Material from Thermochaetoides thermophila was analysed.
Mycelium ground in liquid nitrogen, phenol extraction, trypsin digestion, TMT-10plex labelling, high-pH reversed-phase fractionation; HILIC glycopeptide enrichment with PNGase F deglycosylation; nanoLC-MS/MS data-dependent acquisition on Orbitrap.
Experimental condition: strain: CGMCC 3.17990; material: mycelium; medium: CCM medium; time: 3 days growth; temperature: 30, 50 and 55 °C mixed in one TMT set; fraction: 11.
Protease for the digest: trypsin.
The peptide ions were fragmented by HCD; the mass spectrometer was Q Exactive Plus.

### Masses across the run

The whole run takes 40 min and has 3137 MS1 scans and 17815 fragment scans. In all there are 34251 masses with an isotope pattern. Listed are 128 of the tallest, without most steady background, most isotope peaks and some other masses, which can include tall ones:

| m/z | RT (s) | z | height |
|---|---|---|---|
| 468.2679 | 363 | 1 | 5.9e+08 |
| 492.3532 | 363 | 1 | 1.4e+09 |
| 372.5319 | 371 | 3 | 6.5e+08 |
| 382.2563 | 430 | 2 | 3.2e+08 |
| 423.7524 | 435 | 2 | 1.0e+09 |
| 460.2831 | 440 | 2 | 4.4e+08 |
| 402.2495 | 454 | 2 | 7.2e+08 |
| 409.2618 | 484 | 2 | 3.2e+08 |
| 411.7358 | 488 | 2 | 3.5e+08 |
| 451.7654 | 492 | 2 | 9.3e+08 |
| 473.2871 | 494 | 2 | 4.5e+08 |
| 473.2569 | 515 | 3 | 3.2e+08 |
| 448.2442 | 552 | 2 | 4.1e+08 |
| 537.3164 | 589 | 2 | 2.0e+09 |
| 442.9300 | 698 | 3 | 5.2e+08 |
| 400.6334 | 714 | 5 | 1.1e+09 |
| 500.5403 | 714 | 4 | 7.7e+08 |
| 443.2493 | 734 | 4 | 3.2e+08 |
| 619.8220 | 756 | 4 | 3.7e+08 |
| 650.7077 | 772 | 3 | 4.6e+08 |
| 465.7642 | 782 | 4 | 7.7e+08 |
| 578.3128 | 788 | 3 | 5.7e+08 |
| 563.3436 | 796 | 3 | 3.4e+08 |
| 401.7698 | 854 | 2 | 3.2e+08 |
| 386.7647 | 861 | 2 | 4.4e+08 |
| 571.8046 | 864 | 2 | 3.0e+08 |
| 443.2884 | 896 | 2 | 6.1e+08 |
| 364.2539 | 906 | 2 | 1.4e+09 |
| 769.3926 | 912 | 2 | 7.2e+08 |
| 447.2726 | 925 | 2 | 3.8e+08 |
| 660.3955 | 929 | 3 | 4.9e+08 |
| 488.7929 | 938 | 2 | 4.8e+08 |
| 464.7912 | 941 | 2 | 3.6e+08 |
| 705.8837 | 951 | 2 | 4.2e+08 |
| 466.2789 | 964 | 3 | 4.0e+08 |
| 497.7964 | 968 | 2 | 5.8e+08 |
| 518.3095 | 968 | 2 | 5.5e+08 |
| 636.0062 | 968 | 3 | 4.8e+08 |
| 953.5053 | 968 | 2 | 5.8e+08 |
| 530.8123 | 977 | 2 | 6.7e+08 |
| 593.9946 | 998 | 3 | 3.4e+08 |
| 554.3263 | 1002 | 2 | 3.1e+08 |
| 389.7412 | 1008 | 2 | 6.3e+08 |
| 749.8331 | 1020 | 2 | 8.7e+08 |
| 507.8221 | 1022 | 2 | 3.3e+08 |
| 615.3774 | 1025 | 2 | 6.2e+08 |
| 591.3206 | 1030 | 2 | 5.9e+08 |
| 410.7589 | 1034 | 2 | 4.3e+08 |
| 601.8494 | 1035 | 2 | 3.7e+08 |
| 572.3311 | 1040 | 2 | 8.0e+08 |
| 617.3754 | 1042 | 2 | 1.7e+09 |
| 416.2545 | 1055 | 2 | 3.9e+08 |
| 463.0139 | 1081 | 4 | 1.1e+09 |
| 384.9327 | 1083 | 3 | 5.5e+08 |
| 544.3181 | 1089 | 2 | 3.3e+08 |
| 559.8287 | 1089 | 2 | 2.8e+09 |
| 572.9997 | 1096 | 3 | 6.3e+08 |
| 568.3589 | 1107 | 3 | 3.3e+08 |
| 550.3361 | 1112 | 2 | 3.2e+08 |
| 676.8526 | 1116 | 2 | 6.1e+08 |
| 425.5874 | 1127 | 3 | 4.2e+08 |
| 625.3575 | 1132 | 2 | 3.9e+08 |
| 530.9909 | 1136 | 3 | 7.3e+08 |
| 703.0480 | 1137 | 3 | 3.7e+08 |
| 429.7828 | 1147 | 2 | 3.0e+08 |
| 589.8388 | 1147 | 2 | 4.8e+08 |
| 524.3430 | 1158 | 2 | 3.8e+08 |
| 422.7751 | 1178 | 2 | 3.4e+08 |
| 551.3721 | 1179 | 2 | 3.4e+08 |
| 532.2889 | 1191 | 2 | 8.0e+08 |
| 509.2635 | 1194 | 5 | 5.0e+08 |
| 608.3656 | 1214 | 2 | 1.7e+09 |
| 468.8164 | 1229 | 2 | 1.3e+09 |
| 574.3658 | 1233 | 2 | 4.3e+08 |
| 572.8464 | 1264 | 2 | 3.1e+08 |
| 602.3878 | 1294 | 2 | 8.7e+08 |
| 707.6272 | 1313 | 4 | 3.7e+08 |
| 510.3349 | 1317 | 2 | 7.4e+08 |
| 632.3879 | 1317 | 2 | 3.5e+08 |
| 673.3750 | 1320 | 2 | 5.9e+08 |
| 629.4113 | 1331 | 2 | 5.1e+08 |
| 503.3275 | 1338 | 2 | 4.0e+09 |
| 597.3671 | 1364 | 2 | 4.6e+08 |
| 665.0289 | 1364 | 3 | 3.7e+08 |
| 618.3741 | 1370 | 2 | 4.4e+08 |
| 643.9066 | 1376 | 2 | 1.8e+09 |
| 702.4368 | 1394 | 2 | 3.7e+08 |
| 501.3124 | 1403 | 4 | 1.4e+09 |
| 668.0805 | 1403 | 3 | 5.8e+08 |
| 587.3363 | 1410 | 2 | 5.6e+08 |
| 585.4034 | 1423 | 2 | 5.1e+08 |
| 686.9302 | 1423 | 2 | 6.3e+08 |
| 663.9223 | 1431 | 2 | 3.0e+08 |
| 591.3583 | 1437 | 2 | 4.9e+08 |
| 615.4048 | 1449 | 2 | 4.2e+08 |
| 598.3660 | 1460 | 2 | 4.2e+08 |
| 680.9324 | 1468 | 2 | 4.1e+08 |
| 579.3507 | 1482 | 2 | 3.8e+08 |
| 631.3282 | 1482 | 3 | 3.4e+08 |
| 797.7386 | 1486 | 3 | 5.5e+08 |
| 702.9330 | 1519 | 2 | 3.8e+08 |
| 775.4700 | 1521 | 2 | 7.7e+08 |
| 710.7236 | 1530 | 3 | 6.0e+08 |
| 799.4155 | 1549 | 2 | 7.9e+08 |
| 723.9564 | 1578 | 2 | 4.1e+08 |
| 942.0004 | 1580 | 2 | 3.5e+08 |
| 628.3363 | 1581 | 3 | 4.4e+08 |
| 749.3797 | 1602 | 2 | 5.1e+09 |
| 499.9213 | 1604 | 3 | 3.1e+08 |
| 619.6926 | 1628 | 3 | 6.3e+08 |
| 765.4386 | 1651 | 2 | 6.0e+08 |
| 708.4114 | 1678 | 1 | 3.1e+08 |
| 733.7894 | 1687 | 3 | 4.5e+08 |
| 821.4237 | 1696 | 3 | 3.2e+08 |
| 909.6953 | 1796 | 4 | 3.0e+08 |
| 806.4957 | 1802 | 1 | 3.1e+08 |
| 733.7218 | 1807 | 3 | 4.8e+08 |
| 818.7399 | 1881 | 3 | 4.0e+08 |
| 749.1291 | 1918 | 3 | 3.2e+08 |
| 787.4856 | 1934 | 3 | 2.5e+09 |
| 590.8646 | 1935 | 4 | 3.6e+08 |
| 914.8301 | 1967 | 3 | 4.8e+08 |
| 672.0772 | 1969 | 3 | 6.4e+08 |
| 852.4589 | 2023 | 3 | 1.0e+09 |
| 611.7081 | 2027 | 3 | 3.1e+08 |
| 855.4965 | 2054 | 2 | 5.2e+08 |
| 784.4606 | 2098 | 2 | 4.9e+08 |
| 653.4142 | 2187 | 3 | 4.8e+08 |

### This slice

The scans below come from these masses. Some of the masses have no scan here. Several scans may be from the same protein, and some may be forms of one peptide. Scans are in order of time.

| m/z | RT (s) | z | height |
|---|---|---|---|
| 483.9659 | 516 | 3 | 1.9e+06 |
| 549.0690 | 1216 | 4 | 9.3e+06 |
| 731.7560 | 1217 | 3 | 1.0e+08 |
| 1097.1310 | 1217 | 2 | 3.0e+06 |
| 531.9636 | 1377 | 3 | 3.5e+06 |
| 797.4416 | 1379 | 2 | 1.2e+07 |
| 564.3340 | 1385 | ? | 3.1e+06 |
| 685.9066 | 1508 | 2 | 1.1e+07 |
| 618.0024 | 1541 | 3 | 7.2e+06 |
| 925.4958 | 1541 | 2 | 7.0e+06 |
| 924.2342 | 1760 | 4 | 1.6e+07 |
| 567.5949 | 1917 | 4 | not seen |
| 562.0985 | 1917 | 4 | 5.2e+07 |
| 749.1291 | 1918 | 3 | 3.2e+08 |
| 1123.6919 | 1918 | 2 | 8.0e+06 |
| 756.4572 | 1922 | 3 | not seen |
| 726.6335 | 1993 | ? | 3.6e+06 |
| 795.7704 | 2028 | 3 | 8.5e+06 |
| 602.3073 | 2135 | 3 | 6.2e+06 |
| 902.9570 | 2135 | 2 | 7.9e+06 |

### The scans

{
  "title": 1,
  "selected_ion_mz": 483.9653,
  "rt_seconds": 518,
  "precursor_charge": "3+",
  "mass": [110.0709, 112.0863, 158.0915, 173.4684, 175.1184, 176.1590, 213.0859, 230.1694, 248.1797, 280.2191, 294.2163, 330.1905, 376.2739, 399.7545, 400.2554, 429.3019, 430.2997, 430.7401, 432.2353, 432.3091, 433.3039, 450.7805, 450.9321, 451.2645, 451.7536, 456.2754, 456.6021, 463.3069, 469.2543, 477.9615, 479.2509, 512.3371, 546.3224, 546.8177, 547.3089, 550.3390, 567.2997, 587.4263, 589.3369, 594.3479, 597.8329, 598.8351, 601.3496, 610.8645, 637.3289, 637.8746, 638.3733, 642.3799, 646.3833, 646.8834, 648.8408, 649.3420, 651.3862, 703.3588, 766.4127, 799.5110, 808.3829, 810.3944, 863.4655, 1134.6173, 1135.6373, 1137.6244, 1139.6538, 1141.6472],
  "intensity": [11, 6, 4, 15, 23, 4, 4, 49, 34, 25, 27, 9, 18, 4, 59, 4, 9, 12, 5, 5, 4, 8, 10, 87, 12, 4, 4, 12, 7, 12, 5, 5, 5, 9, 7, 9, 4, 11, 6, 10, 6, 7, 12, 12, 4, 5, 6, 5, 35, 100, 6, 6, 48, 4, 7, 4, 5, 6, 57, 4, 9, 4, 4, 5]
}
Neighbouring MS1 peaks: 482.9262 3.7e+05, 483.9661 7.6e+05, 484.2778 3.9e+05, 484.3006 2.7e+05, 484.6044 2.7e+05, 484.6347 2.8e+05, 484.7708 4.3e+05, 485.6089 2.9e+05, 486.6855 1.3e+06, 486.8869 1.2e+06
Annotated peaks:
- cleaved tag, 230.1694
- b1(2+), 294.2163
- y1, 376.2739
- b3(2+), 400.2554
- y6(2+), 432.2353
- b4(2+), 450.7805
- y2, 463.3069
- prec-H2O(3+), 477.9615
- y3, 550.3390
- b1, 587.4263
- y4, 651.3862
- y5, 766.4127
- b3, 799.5110
- y6, 863.4655
Candidate sequences:
  [+229.1629]-K[+229.1629]PDTSSK[+229.1629] (prob. 99%)

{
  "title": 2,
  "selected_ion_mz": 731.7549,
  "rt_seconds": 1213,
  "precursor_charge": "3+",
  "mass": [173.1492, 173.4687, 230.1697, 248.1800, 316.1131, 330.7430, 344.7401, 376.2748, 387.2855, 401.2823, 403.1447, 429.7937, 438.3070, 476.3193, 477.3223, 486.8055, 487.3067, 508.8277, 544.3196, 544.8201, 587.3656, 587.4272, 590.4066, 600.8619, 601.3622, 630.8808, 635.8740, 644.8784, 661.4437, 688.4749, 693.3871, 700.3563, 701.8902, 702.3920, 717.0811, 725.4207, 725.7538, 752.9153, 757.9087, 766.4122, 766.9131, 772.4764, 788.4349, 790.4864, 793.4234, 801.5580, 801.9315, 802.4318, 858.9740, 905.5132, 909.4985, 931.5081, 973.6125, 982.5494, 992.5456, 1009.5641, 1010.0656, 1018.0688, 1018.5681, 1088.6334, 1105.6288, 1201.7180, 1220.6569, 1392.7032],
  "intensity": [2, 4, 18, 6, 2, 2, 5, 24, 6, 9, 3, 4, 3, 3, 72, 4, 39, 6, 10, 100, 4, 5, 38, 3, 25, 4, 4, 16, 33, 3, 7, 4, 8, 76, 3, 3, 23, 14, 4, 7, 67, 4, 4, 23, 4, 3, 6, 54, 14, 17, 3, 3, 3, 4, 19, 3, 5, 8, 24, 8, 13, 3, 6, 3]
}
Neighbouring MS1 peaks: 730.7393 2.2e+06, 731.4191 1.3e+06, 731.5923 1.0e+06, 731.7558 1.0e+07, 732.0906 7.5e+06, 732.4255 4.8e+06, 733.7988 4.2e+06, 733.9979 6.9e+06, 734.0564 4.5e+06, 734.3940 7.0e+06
Annotated peaks:
- cleaved tag, 230.1697
- int(DEA), 316.1131
- b2(2+), 344.7401
- y1, 376.2748
- b3(2+), 401.2823
- int(SDEA), 403.1447
- b4(2+), 429.7937
- y2, 477.3223
- b5(2+), 487.3067
- b6(2+), 544.8201
- b1, 587.4272
- y3, 590.4066
- b7(2+), 601.3622
- b8-H2O(2+), 635.8740
- b8(2+), 644.8784
- y4, 661.4437
- b2, 688.4749
- b9-H2O(2+), 693.3871
- b9(2+), 702.3920
- prec-H2O(3+), 725.7538
- b10-H2O(2+), 757.9087
- b10(2+), 766.9131
- y5-H2O, 772.4764
- y5, 790.4864
- b11-H2O(2+), 793.4234
- b3, 801.5580
- b11(2+), 802.4318
- b12(2+), 858.9740
- y6, 905.5132
- b13(2+), 909.4985
- b5, 973.6125
- y7, 992.5456
- b6, 1088.6334
- y8, 1105.6288
- b7, 1201.7180
- y9, 1220.6569
- y11, 1392.7032
Candidate sequences:
  [+229.1629]-K[+229.1629]TIGDDLSDEAITK[+229.1629] (prob. 99%)

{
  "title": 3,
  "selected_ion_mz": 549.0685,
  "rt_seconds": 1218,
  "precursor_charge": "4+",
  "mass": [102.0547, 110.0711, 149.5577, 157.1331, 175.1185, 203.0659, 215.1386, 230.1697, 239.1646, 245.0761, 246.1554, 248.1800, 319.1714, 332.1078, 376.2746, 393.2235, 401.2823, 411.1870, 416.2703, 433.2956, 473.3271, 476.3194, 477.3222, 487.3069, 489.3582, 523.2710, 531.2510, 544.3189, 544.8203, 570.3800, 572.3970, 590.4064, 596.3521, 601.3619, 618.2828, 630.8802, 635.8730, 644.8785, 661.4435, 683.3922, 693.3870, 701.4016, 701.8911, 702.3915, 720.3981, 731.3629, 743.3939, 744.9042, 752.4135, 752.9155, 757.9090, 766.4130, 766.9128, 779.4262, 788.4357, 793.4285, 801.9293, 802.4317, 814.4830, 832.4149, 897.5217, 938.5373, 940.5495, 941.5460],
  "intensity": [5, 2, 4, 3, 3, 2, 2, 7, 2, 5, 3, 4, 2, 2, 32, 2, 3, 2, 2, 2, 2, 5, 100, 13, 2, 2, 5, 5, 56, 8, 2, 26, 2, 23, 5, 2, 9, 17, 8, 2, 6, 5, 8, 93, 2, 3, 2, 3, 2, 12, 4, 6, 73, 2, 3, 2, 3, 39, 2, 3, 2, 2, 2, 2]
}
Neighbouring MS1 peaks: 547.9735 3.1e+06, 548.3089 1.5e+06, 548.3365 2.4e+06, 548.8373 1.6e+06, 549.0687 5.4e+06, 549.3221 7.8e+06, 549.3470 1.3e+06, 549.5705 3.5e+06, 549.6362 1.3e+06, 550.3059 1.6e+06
The same neutral mass as scan 2, in a different charge state and at about the same time. Shared peaks include scan 2's b8(2+), b9(2+), b10(2+), b11(2+), y1, y2, y3 and y4.
Annotated peaks:
- E immonium, 102.0547
- int(SD), 203.0659
- int(TI), 215.1386
- cleaved tag, 230.1697
- y2(2+), 239.1646
- int(DE), 245.0761
- int(SDE), 332.1078
- y1, 376.2746
- b3(2+), 401.2823
- y2, 477.3222
- b5(2+), 487.3069
- b6(2+), 544.8203
- y3-H2O, 572.3970
- y3, 590.4064
- b7(2+), 601.3619
- b8-H2O(2+), 635.8730
- b8(2+), 644.8785
- y4, 661.4435
- b9-H2O(2+), 693.3870
- b9(2+), 702.3915
- b10-H2O(2+), 757.9090
- b10(2+), 766.9128
- b11-H2O(2+), 793.4285
- b11(2+), 802.4317
Candidate sequences:
  [+229.1629]-K[+229.1629]TIGDDLSDEAITK[+229.1629] (prob. 99%)

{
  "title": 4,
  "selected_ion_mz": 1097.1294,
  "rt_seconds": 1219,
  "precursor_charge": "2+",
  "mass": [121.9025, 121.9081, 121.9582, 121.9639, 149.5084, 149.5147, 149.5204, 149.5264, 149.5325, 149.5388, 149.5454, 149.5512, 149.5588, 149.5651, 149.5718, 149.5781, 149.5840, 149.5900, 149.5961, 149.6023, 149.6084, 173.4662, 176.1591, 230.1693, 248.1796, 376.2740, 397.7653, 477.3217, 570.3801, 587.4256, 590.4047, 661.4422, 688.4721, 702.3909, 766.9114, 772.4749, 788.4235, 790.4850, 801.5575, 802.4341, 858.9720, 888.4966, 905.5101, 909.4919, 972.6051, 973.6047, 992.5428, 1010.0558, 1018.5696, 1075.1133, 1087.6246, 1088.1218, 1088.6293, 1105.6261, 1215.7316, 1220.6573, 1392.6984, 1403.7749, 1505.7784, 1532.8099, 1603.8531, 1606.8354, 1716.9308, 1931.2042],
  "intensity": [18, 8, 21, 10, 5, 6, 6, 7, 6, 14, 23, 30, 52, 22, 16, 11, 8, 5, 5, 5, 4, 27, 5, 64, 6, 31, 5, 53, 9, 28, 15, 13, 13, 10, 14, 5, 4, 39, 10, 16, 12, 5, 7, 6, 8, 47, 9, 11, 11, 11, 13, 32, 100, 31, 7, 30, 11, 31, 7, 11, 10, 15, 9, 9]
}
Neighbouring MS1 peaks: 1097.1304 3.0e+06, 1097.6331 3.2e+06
Same neutral mass as scan 3, in a different charge state and at about the same time. Shared peaks include scan 3's b9(2+), b10(2+), b11(2+), y1, y2, y3 and y4.
Annotated peaks:
- cleaved tag, 230.1693
- y1, 376.2740
- y2, 477.3217
- b1, 587.4256
- y3, 590.4047
- y4, 661.4422
- b2, 688.4721
- b9(2+), 702.3909
- b10(2+), 766.9114
- y5-H2O, 772.4749
- y5, 790.4850
- b3, 801.5575
- b11(2+), 802.4341
- b12(2+), 858.9720
- y6, 905.5101
- b13(2+), 909.4919
- b5, 973.6047
- y7, 992.5428
- y8-H2O, 1087.6246
- prec-H2O(2+), 1088.1218
- b6, 1088.6293
- y8, 1105.6261
- y9, 1220.6573
- y11, 1392.6984
- b9, 1403.7749
- y12, 1505.7784
- b10, 1532.8099
- b11, 1603.8531
- y13, 1606.8354
- b12, 1716.9308
Candidate sequences:
  [+229.1629]-K[+229.1629]TIGDDLSDEAITK[+229.1629] (prob. 99%)

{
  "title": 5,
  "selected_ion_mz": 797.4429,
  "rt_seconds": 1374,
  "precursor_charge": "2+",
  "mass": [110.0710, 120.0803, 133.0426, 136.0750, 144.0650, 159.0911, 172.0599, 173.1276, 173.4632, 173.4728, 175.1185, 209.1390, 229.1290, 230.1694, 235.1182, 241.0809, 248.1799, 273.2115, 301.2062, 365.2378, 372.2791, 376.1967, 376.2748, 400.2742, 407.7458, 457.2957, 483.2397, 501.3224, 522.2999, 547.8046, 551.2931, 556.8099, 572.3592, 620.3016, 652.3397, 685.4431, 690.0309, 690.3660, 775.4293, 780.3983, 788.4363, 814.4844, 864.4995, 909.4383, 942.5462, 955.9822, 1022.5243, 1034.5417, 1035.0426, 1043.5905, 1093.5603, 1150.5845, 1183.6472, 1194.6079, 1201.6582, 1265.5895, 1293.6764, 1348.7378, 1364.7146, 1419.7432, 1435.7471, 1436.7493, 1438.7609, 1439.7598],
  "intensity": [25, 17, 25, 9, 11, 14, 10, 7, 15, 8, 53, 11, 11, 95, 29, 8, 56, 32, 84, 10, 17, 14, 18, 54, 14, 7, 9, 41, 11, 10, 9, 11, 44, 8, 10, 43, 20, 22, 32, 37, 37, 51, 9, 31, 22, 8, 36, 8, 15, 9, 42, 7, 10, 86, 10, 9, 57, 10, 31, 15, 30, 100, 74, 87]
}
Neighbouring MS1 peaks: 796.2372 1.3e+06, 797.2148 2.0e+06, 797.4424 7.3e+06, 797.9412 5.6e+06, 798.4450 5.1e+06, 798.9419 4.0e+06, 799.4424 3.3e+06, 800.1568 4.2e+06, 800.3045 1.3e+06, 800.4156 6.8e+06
Annotated peaks:
- F immonium, 120.0803
- y1, 175.1185
- y2-NH3, 229.1290
- cleaved tag, 230.1694
- a1, 273.2115
- b1, 301.2062
- a2, 372.2791
- y3-NH3, 376.1967
- b2, 400.2742
- b3, 501.3224
- y5, 551.2931
- b4, 572.3592
- y6, 652.3397
- b5, 685.4431
- y7, 780.3983
- prec-H2O(2+), 788.4363
- b6, 814.4844
- y8, 909.4383
- b7, 942.5462
- y9, 1022.5243
- b8, 1043.5905
- y10, 1093.5603
- b10-H2O, 1183.6472
- y11, 1194.6079
- b10, 1201.6582
- y12, 1293.6764
- b11, 1348.7378
Candidate sequences:
  [+229.1629]-AVTALEQTSAFAR (prob. 99%)

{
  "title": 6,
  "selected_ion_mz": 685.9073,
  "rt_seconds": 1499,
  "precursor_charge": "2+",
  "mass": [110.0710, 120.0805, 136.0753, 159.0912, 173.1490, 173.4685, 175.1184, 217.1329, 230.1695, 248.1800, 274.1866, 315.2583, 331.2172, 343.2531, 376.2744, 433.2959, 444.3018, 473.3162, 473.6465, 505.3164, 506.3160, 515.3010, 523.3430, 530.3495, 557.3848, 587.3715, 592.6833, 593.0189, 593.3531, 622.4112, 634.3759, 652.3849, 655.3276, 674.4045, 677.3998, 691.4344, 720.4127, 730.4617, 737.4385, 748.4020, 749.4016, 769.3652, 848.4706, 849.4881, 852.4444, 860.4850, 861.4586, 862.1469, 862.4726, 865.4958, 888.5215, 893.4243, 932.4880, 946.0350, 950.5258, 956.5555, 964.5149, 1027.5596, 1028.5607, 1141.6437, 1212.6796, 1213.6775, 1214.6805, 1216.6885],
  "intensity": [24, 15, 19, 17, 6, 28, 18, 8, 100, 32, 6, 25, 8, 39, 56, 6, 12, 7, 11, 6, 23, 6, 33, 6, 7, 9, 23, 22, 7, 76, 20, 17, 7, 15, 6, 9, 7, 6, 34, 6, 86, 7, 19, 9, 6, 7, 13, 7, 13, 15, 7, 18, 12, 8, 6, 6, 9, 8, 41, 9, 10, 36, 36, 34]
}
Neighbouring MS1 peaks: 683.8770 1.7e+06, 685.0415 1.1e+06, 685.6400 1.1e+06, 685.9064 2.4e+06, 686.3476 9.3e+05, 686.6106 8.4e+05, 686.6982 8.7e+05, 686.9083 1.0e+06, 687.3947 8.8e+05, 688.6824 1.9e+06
Annotated peaks:
- F immonium, 120.0805
- Y immonium, 136.0753
- cleaved tag, 230.1695
- a1, 315.2583
- b1, 343.2531
- y1, 376.2744
- b2, 506.3160
- y2, 523.3430
- y3, 622.4112
- b3, 634.3759
- prec-NH3(2+), 677.3998
- y4-NH3, 720.4127
- y4, 737.4385
- b4, 749.4016
- b5, 848.4706
- y5, 865.4958
- y6, 1028.5607
Candidate sequences:
  [+229.1629]-IYQN[+0.9840]VFK[+229.1629] (prob. 99%)

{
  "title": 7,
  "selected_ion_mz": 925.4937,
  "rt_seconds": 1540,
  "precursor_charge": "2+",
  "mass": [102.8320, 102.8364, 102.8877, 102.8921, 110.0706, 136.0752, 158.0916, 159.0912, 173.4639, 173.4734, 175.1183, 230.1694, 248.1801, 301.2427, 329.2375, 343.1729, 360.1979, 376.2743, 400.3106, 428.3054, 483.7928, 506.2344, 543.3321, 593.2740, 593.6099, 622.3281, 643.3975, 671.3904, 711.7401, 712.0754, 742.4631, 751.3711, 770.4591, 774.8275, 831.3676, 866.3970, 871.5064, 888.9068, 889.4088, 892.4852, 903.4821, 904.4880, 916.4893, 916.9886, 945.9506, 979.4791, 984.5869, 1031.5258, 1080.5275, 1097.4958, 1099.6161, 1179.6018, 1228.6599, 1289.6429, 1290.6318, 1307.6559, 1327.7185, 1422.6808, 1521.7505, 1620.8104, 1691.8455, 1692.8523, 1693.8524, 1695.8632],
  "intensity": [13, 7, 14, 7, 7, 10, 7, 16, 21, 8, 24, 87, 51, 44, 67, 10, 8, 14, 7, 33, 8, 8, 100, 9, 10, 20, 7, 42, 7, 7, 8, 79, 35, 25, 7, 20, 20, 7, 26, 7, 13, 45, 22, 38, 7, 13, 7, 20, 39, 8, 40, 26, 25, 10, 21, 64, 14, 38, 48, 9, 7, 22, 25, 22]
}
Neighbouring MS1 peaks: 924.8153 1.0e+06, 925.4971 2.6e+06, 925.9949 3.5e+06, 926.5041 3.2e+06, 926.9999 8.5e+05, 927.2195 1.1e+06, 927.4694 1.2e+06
Annotated peaks:
- Y immonium, 136.0752
- y1-NH3, 158.0916
- y1, 175.1183
- cleaved tag, 230.1694
- a1, 301.2427
- b1, 329.2375
- y4-NH3, 343.1729
- y4, 360.1979
- a2, 400.3106
- b2, 428.3054
- y5-NH3, 506.2344
- b3, 543.3321
- y6, 622.3281
- a4, 643.3975
- b4, 671.3904
- a5, 742.4631
- y7, 751.3711
- b5, 770.4591
- y8, 866.3970
- b6, 871.5064
- prec-H2O(2+), 916.4893
- prec-NH3(2+), 916.9886
- y9, 979.4791
- b7, 984.5869
- y10, 1080.5275
- b8, 1099.6161
- y11, 1179.6018
- b9, 1228.6599
- y12-H2O, 1289.6429
- y12-NH3, 1290.6318
- y12, 1307.6559
- b10, 1327.7185
- y13, 1422.6808
- y14, 1521.7505
Candidate sequences:
  [+229.1629]-VVDQVTLDQ[+0.9840]VYGGAR (prob. 99%)

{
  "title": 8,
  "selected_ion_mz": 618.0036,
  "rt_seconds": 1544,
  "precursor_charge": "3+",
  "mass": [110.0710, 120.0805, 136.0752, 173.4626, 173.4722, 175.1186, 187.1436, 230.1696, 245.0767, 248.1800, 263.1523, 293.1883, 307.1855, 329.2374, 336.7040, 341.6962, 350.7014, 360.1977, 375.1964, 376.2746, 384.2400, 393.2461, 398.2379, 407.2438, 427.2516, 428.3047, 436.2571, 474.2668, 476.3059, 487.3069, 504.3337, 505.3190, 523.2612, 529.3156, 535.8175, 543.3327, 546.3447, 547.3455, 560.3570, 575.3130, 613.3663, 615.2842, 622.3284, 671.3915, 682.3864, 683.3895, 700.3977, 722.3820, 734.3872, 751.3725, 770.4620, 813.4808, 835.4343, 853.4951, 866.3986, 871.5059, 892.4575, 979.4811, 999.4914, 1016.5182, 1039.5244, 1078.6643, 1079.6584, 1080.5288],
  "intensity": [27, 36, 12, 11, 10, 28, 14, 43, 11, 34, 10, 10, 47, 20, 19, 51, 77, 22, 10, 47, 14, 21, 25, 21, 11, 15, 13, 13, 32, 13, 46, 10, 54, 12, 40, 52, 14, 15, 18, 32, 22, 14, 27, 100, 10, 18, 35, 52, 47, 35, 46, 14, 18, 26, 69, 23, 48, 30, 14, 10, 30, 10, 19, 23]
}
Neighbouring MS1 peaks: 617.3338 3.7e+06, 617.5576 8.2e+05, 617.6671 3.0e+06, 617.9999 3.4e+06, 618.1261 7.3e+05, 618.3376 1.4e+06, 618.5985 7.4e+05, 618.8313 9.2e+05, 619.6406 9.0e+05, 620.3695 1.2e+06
Annotated peaks:
- Y immonium, 136.0752
- y1, 175.1186
- cleaved tag, 230.1696
- b1, 329.2374
- y4, 360.1977
- b2, 428.3047
- y5, 523.2612
- b3, 543.3327
- y6, 622.3284
- b4, 671.3915
- y7, 751.3725
- b5, 770.4620
- b6-H2O, 853.4951
- y8, 866.3986
- b6, 871.5059
- y9, 979.4811
- y10, 1080.5288
Candidate sequences:
  [+229.1629]-VVDQVTLDQ[+0.9840]VYGGAR as its M+2 isotope (prob. 90%)

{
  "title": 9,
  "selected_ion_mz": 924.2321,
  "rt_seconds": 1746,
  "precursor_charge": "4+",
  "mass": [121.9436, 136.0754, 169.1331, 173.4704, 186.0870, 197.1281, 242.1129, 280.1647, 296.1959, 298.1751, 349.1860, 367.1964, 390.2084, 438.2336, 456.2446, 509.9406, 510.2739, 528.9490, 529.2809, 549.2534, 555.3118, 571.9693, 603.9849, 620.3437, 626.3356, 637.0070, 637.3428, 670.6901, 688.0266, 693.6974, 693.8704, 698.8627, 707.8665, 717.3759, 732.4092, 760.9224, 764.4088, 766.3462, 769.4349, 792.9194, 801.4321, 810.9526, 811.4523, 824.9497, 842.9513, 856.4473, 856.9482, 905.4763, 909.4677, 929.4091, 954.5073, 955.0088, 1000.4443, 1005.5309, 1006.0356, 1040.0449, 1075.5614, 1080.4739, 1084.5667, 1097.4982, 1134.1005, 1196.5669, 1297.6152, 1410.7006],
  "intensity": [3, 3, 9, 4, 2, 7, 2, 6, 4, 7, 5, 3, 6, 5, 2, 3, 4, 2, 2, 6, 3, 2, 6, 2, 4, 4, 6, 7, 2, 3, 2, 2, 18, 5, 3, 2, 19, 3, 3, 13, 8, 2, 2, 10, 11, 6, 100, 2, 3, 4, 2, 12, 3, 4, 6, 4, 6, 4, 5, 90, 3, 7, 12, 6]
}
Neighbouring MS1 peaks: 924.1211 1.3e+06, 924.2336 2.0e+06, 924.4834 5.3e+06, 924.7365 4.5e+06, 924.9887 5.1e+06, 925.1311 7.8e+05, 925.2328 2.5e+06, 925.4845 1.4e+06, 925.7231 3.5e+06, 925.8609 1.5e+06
Annotated peaks: -
Candidate sequences: unknown

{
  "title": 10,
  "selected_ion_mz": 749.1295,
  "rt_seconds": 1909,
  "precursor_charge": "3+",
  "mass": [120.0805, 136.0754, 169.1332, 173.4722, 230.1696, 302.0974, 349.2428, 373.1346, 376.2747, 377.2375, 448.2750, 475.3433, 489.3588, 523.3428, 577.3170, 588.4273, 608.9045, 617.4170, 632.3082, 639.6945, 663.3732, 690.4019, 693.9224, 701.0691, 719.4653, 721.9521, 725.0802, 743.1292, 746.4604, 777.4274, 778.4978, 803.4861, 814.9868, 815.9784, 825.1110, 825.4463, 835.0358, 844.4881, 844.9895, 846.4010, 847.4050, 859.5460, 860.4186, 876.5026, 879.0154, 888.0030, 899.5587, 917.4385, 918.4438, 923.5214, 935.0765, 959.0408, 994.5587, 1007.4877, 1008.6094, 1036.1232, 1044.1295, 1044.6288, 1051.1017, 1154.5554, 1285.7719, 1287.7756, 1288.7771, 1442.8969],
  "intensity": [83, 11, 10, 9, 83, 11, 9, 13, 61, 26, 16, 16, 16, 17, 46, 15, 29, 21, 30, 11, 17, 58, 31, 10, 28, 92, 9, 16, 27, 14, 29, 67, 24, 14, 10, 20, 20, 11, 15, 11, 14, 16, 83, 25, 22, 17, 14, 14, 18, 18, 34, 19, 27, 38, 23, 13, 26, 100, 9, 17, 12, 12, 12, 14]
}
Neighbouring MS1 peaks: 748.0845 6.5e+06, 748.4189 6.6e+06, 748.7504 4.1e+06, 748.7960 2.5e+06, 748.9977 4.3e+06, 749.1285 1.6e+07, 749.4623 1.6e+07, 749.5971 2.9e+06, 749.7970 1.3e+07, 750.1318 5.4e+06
Annotated peaks:
- F immonium, 120.0805
- cleaved tag, 230.1696
- a1, 349.2428
- y1, 376.2747
- b1, 377.2375
- b2, 448.2750
- y2, 489.3588
- b3, 577.3170
- y6(2+), 608.9045
- y3, 617.4170
- b4, 690.4019
- b8(2+), 693.9224
- y8(2+), 721.9521
- prec-H2O(3+), 743.1292
- y4, 746.4604
- y9(2+), 778.4978
- b5, 803.4861
- b10(2+), 814.9868
- y10(2+), 835.0358
- y5, 859.5460
- b11(2+), 879.0154
- y11(2+), 899.5587
- y12(2+), 935.0765
- y8, 1442.8969
Candidate sequences:
  [+229.1629]-FAELLPEK[+229.1629]IEQIK[+229.1629] (prob. 99%)

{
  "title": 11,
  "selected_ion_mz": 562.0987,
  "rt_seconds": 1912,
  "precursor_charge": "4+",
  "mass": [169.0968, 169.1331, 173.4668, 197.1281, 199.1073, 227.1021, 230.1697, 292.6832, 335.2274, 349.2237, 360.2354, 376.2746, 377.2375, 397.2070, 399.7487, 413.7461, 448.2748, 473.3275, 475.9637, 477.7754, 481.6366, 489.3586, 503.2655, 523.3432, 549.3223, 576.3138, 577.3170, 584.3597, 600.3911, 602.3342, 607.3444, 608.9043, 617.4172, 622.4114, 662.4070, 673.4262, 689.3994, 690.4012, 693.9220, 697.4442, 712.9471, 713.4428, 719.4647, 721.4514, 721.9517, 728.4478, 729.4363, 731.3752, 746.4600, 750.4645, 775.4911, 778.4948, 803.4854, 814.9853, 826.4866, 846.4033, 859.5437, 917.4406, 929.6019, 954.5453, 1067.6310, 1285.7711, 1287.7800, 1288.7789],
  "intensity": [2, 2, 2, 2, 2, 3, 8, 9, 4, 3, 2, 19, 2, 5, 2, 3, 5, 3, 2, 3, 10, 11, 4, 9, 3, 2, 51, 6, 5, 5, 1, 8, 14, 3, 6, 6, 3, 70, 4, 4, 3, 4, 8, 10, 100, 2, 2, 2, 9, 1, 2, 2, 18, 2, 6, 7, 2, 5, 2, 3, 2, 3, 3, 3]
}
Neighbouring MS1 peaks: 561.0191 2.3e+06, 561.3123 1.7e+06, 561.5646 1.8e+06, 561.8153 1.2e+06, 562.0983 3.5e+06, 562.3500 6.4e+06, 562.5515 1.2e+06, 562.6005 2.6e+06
The same neutral mass as scan 10, at another charge and at about the same time. Recurring here: that scan's y1, y2, y3, y4, y5, y6(2+), y8(2+) and y9(2+).
Annotated peaks:
- int(PE-CO), 199.1073
- int(PE), 227.1021
- cleaved tag, 230.1697
- y1, 376.2746
- b1, 377.2375
- b2, 448.2748
- y8(3+), 481.6366
- y2, 489.3586
- a3, 549.3223
- b3, 577.3170
- int(PEK[+229.1629]), 584.3597
- y3-NH3, 600.3911
- y6(2+), 608.9043
- y3, 617.4172
- a4, 662.4070
- y7(2+), 673.4262
- b4, 690.4012
- b8(2+), 693.9220
- int(LPEK[+229.1629]), 697.4442
- y8-H2O(2+), 712.9471
- y8-NH3(2+), 713.4428
- y8(2+), 721.9517
- y4-H2O, 728.4478
- y4-NH3, 729.4363
- y4, 746.4600
- b9(2+), 750.4645
- a5, 775.4911
- y9(2+), 778.4948
- b5, 803.4854
- b10(2+), 814.9853
- int(PEK[+229.1629]IE), 826.4866
- y5, 859.5437
- int(PEK[+229.1629]IEQ), 954.5453
Candidate sequences:
  [+229.1629]-FAELLPEK[+229.1629]IEQIK[+229.1629] (prob. 99%)

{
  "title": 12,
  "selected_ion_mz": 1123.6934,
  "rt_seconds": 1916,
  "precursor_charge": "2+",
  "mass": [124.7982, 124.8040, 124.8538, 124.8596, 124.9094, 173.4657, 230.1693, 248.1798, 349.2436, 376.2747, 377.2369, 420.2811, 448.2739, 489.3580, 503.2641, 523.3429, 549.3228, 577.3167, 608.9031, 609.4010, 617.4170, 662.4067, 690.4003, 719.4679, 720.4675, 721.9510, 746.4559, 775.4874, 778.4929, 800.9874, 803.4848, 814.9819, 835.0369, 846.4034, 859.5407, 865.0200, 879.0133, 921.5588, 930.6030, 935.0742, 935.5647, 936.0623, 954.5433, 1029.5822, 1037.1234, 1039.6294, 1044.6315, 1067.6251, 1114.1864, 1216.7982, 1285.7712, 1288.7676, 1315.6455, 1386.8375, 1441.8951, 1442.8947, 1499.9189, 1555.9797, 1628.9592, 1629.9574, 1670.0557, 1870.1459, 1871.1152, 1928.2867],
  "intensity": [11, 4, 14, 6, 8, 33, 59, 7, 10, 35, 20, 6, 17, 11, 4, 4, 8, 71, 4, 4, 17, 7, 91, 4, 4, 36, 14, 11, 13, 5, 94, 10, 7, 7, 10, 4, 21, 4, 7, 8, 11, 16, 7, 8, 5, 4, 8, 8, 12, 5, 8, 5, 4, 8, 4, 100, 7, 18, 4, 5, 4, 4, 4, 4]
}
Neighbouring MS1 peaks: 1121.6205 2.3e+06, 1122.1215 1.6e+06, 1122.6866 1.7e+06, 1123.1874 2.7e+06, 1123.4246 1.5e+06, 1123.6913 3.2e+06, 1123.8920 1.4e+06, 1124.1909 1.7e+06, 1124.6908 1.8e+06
Annotated peaks:
- cleaved tag, 230.1693
- a1, 349.2436
- y1, 376.2747
- b1, 377.2369
- a2, 420.2811
- b2, 448.2739
- y2, 489.3580
- a3, 549.3228
- b3, 577.3167
- y6(2+), 608.9031
- y6(2+) 13C, 609.4010
- y3, 617.4170
- a4, 662.4067
- b4, 690.4003
- y8(2+), 721.9510
- y4, 746.4559
- a5, 775.4874
- y9(2+), 778.4929
- b5, 803.4848
- b10(2+), 814.9819
- y10(2+), 835.0369
- y5, 859.5407
- b11(2+), 879.0133
- y12(2+), 935.0742
- int(PEK[+229.1629]IEQ), 954.5433
- b7, 1029.5822
- prec-H2O(2+), 1114.1864
- y6, 1216.7982
- b8, 1386.8375
- y8, 1442.8947
- b9, 1499.9189
- y9, 1555.9797
- b10, 1628.9592
- b10 13C, 1629.9574
Candidate sequences:
  [+229.1629]-FAELLPEK[+229.1629]IEQIK[+229.1629] as its M+1 isotope (prob. 99%)

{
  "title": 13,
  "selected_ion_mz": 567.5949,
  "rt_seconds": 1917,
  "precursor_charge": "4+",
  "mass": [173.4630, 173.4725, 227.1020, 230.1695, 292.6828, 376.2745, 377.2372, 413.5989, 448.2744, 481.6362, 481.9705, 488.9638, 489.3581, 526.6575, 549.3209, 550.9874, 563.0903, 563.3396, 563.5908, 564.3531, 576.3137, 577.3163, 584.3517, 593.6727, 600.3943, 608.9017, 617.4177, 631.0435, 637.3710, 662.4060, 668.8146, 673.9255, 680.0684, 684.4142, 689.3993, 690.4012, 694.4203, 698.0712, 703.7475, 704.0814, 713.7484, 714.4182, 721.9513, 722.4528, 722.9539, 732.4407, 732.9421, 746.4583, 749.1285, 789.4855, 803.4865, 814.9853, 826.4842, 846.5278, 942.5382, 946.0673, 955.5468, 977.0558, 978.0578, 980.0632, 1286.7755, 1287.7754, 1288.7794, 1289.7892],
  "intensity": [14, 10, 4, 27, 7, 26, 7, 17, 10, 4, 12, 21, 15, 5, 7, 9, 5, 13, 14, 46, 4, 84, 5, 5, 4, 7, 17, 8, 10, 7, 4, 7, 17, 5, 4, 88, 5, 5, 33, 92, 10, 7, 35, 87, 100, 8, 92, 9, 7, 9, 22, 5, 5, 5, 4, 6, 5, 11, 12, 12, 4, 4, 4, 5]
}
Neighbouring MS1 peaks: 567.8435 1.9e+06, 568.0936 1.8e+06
Against scan 10, this peptide measures about 21.98 Da heavier. Recurring here: scan 10's b3, b4, b5, y1, y2, y3, y4 and y6(2+). Shifted by that mass, divided by the ion's charge: scan 10's y8(2+) to 732.9421, y9(2+) to 789.4855, y12(2+) to 946.0673.
Annotated peaks:
- cleaved tag, 230.1695
- y1, 376.2745
- b1, 377.2372
- b2, 448.2744
- y8(3+), 488.9638
- y2, 489.3581
- y9(3+), 526.6575
- a3, 549.3209
- prec-H2O(4+), 563.0903
- prec-NH3(4+), 563.3396
- prec-NH3(4+) 13C, 563.5908
- y10(3+), 564.3531
- b3, 577.3163
- y3-NH3, 600.3943
- y6(2+), 608.9017
- y3, 617.4177
- y12(3+), 631.0435
- a4, 662.4060
- y7(2+), 684.4142
- b4, 690.4012
- y8(2+), 732.9421
- y4, 746.4583
- y9(2+), 789.4855
- b5, 803.4865
- y12(2+), 946.0673
Candidate sequences:
  [+229.1629]-FAELLPEK[+229.1629]IEQIK[+229.1629], carrying a sodium ion in place of a proton (+21.982 Da) at an undetermined site (prob. 90%)

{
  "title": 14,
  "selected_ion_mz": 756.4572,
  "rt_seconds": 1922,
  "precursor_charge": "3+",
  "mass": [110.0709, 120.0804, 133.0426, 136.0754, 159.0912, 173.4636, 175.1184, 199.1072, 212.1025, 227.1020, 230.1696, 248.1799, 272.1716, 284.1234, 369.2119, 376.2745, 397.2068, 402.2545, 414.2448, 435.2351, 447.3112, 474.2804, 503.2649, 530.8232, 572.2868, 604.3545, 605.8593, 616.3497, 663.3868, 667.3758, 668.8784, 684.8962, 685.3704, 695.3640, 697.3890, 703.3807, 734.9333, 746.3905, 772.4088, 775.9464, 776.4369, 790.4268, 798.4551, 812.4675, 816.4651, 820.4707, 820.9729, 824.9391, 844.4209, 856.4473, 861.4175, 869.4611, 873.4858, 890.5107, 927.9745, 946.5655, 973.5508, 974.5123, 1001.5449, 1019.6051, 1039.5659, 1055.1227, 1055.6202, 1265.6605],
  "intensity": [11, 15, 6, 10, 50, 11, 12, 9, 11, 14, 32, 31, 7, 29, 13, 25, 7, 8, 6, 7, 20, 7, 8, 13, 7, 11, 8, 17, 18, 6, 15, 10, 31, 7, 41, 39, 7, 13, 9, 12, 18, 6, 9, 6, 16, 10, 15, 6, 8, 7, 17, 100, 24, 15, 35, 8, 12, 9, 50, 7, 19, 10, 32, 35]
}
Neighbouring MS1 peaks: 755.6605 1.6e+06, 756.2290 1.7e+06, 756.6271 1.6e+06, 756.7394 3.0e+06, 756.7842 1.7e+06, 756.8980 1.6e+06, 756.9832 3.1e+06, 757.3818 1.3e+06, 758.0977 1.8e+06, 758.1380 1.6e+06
Annotated peaks: -
Candidate sequences: not identified

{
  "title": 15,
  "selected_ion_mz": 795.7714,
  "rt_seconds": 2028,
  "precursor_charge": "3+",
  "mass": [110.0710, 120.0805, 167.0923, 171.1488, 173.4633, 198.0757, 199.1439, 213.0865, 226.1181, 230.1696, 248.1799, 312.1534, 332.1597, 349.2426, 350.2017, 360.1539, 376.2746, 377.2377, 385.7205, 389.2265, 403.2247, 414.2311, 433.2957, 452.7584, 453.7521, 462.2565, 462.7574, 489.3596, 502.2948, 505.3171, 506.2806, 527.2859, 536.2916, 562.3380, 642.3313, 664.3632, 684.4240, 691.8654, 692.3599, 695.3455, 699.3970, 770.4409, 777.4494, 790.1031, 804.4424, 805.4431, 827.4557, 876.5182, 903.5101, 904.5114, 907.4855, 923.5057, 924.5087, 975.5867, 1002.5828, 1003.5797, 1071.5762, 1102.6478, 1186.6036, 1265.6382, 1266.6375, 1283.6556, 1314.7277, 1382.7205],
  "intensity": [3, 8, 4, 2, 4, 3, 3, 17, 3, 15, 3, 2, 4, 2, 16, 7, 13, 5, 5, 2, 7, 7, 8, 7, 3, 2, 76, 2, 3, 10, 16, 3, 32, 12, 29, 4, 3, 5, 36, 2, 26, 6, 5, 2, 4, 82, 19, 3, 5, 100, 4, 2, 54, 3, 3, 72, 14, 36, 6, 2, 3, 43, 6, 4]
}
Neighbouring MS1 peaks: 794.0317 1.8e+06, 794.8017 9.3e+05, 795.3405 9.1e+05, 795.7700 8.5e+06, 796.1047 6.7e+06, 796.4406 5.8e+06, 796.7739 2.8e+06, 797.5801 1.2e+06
Annotated peaks:
- H immonium, 110.0710
- F immonium, 120.0805
- int(VV-CO), 171.1488
- int(VV), 199.1439
- int(PD), 213.0865
- int(PGA), 226.1181
- cleaved tag, 230.1696
- int(VPD), 312.1534
- a1, 349.2426
- y3(2+), 350.2017
- int(PDF), 360.1539
- y1, 376.2746
- b1, 377.2377
- y4(2+), 385.7205
- y5(2+), 414.2311
- y6-H2O(2+), 453.7521
- y6(2+), 462.7574
- y2, 505.3171
- b2, 506.2806
- y7-H2O(2+), 527.2859
- y7(2+), 536.2916
- y9(2+), 642.3313
- a3, 664.3632
- y10(2+), 691.8654
- b3, 692.3599
- y3, 699.3970
- y4, 770.4409
- a4, 777.4494
- b4, 805.4431
- y5, 827.4557
- a5, 876.5182
- b5, 904.5114
- y6-NH3, 907.4855
- y6, 924.5087
- a6, 975.5867
- b6, 1003.5797
- y7, 1071.5762
- b7, 1102.6478
- y8, 1186.6036
- y9-H2O, 1265.6382
- y9-NH3, 1266.6375
- y9, 1283.6556
- b9, 1314.7277
- y10, 1382.7205
Candidate sequences:
  [+229.1629]-FEWLVVVPDFPGAH[+57.0215]EK[+229.1629] (prob. 65%)
  [+229.1629]-FEWLVVVPDFPGAHE[+57.0215]K[+229.1629] (prob. 10%)

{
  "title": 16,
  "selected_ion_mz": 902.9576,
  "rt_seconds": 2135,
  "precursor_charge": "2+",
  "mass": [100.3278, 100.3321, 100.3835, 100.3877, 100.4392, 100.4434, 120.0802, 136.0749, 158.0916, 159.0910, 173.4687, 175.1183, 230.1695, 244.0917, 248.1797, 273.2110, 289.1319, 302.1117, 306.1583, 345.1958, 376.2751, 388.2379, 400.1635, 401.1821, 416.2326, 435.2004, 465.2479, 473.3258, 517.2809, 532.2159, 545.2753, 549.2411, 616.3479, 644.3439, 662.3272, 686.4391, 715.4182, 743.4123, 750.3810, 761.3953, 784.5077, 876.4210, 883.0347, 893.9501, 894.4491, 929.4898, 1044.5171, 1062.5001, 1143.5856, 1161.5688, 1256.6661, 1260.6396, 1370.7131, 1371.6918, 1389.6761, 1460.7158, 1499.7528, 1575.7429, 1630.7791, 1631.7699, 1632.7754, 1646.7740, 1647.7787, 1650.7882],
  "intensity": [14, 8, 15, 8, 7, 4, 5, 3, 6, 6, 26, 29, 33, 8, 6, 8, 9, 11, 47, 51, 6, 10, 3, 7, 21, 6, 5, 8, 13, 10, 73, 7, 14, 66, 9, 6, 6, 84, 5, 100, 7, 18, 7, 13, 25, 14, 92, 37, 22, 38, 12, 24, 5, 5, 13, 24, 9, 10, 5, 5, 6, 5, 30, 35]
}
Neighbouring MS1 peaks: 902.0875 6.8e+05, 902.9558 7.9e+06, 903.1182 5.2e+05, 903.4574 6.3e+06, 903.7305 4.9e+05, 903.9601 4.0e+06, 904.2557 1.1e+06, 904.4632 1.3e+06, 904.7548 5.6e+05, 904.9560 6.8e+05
Annotated peaks:
- y1-NH3, 158.0916
- W immonium, 159.0910
- y1, 175.1183
- cleaved tag, 230.1695
- int(NE), 244.0917
- y2-NH3, 289.1319
- int(WD), 302.1117
- y2, 306.1583
- b1, 345.1958
- a2, 388.2379
- int(VWD), 401.1821
- b2, 416.2326
- y3, 435.2004
- a3, 517.2809
- y4-NH3, 532.2159
- b3, 545.2753
- y4, 549.2411
- a4, 616.3479
- b4, 644.3439
- y5, 662.3272
- a5, 715.4182
- b5, 743.4123
- y6, 761.3953
- y7, 876.4210
- prec-H2O(2+), 893.9501
- prec-NH3(2+), 894.4491
- b6, 929.4898
- b7, 1044.5171
- y8, 1062.5001
- b8, 1143.5856
- y9, 1161.5688
- b9, 1256.6661
- y10, 1260.6396
- b10, 1370.7131
- y11, 1389.6761
- y12, 1460.7158
- b11, 1499.7528
- b12, 1630.7791
- b12 13C, 1631.7699
- b12 13C2, 1632.7754
Candidate sequences:
  [+229.1629]-DAEVVWDVLNEMR (prob. 99%)

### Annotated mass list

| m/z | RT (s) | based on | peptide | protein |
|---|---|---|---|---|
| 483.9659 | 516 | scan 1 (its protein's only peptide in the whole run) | [+229.1629]-K[+229.1629]PDTSSK[+229.1629] | Transcription initiation factor TFIID subunit-like protein (G0SH10) (rests on one peptide) |
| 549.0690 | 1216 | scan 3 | [+229.1629]-K[+229.1629]TIGDDLSDEAITK[+229.1629] | Citrate synthase (G0S029) |
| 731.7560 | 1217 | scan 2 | [+229.1629]-K[+229.1629]TIGDDLSDEAITK[+229.1629] | Citrate synthase (G0S029) |
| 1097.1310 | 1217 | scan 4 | [+229.1629]-K[+229.1629]TIGDDLSDEAITK[+229.1629] | Citrate synthase (G0S029) |
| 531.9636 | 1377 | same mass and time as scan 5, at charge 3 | [+229.1629]-AVTALEQTSAFAR | Citrate synthase (G0S029) |
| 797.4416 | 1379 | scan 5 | [+229.1629]-AVTALEQTSAFAR | Citrate synthase (G0S029) |
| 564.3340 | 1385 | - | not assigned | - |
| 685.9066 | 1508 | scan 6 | [+229.1629]-IYQN[+0.9840]VFK[+229.1629] | Citrate synthase (G0S029) |
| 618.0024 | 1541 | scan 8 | [+229.1629]-VVDQVTLDQ[+0.9840]VYGGAR as its M+2 isotope | Citrate synthase (G0S029) |
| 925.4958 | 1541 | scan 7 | [+229.1629]-VVDQVTLDQ[+0.9840]VYGGAR | Citrate synthase (G0S029) |
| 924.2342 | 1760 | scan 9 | not assigned | - |
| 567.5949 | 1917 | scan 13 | [+229.1629]-FAELLPEK[+229.1629]IEQIK[+229.1629] with a sodium ion in place of a proton (+21.982 Da) (unlocalised) | Citrate synthase (G0S029) |
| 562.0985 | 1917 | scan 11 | [+229.1629]-FAELLPEK[+229.1629]IEQIK[+229.1629] | Citrate synthase (G0S029) |
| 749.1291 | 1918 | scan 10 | [+229.1629]-FAELLPEK[+229.1629]IEQIK[+229.1629] | Citrate synthase (G0S029) |
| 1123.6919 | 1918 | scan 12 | [+229.1629]-FAELLPEK[+229.1629]IEQIK[+229.1629] as its M+1 isotope | Citrate synthase (G0S029) |
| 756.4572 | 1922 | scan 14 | not assigned | - |
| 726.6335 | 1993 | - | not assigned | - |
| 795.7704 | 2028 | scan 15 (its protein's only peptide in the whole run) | [+229.1629]-FEWLVVVPDFPGAH[+57.0215]EK[+229.1629] (uncertain) | C2H2-type domain-containing protein (G0SEG7), if the peptide is right (rests on one peptide) |
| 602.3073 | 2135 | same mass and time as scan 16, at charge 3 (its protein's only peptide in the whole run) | [+229.1629]-DAEVVWDVLNEMR | Uncharacterized protein (G0S3J8) (rests on one peptide) |
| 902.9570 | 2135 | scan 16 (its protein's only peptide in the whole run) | [+229.1629]-DAEVVWDVLNEMR | Uncharacterized protein (G0S3J8) (rests on one peptide) |

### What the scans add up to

- Scans 2, 3, 4, 5, 6, 7, 8, 10, 11, 12 and 13: 5 peptides of Citrate synthase (CTHT_0008530, G0S029, Chaetomium thermophilum). These scans cover residues 46-58, 68-82, 180-192, 225-231 and 326-339 of its 473 residues.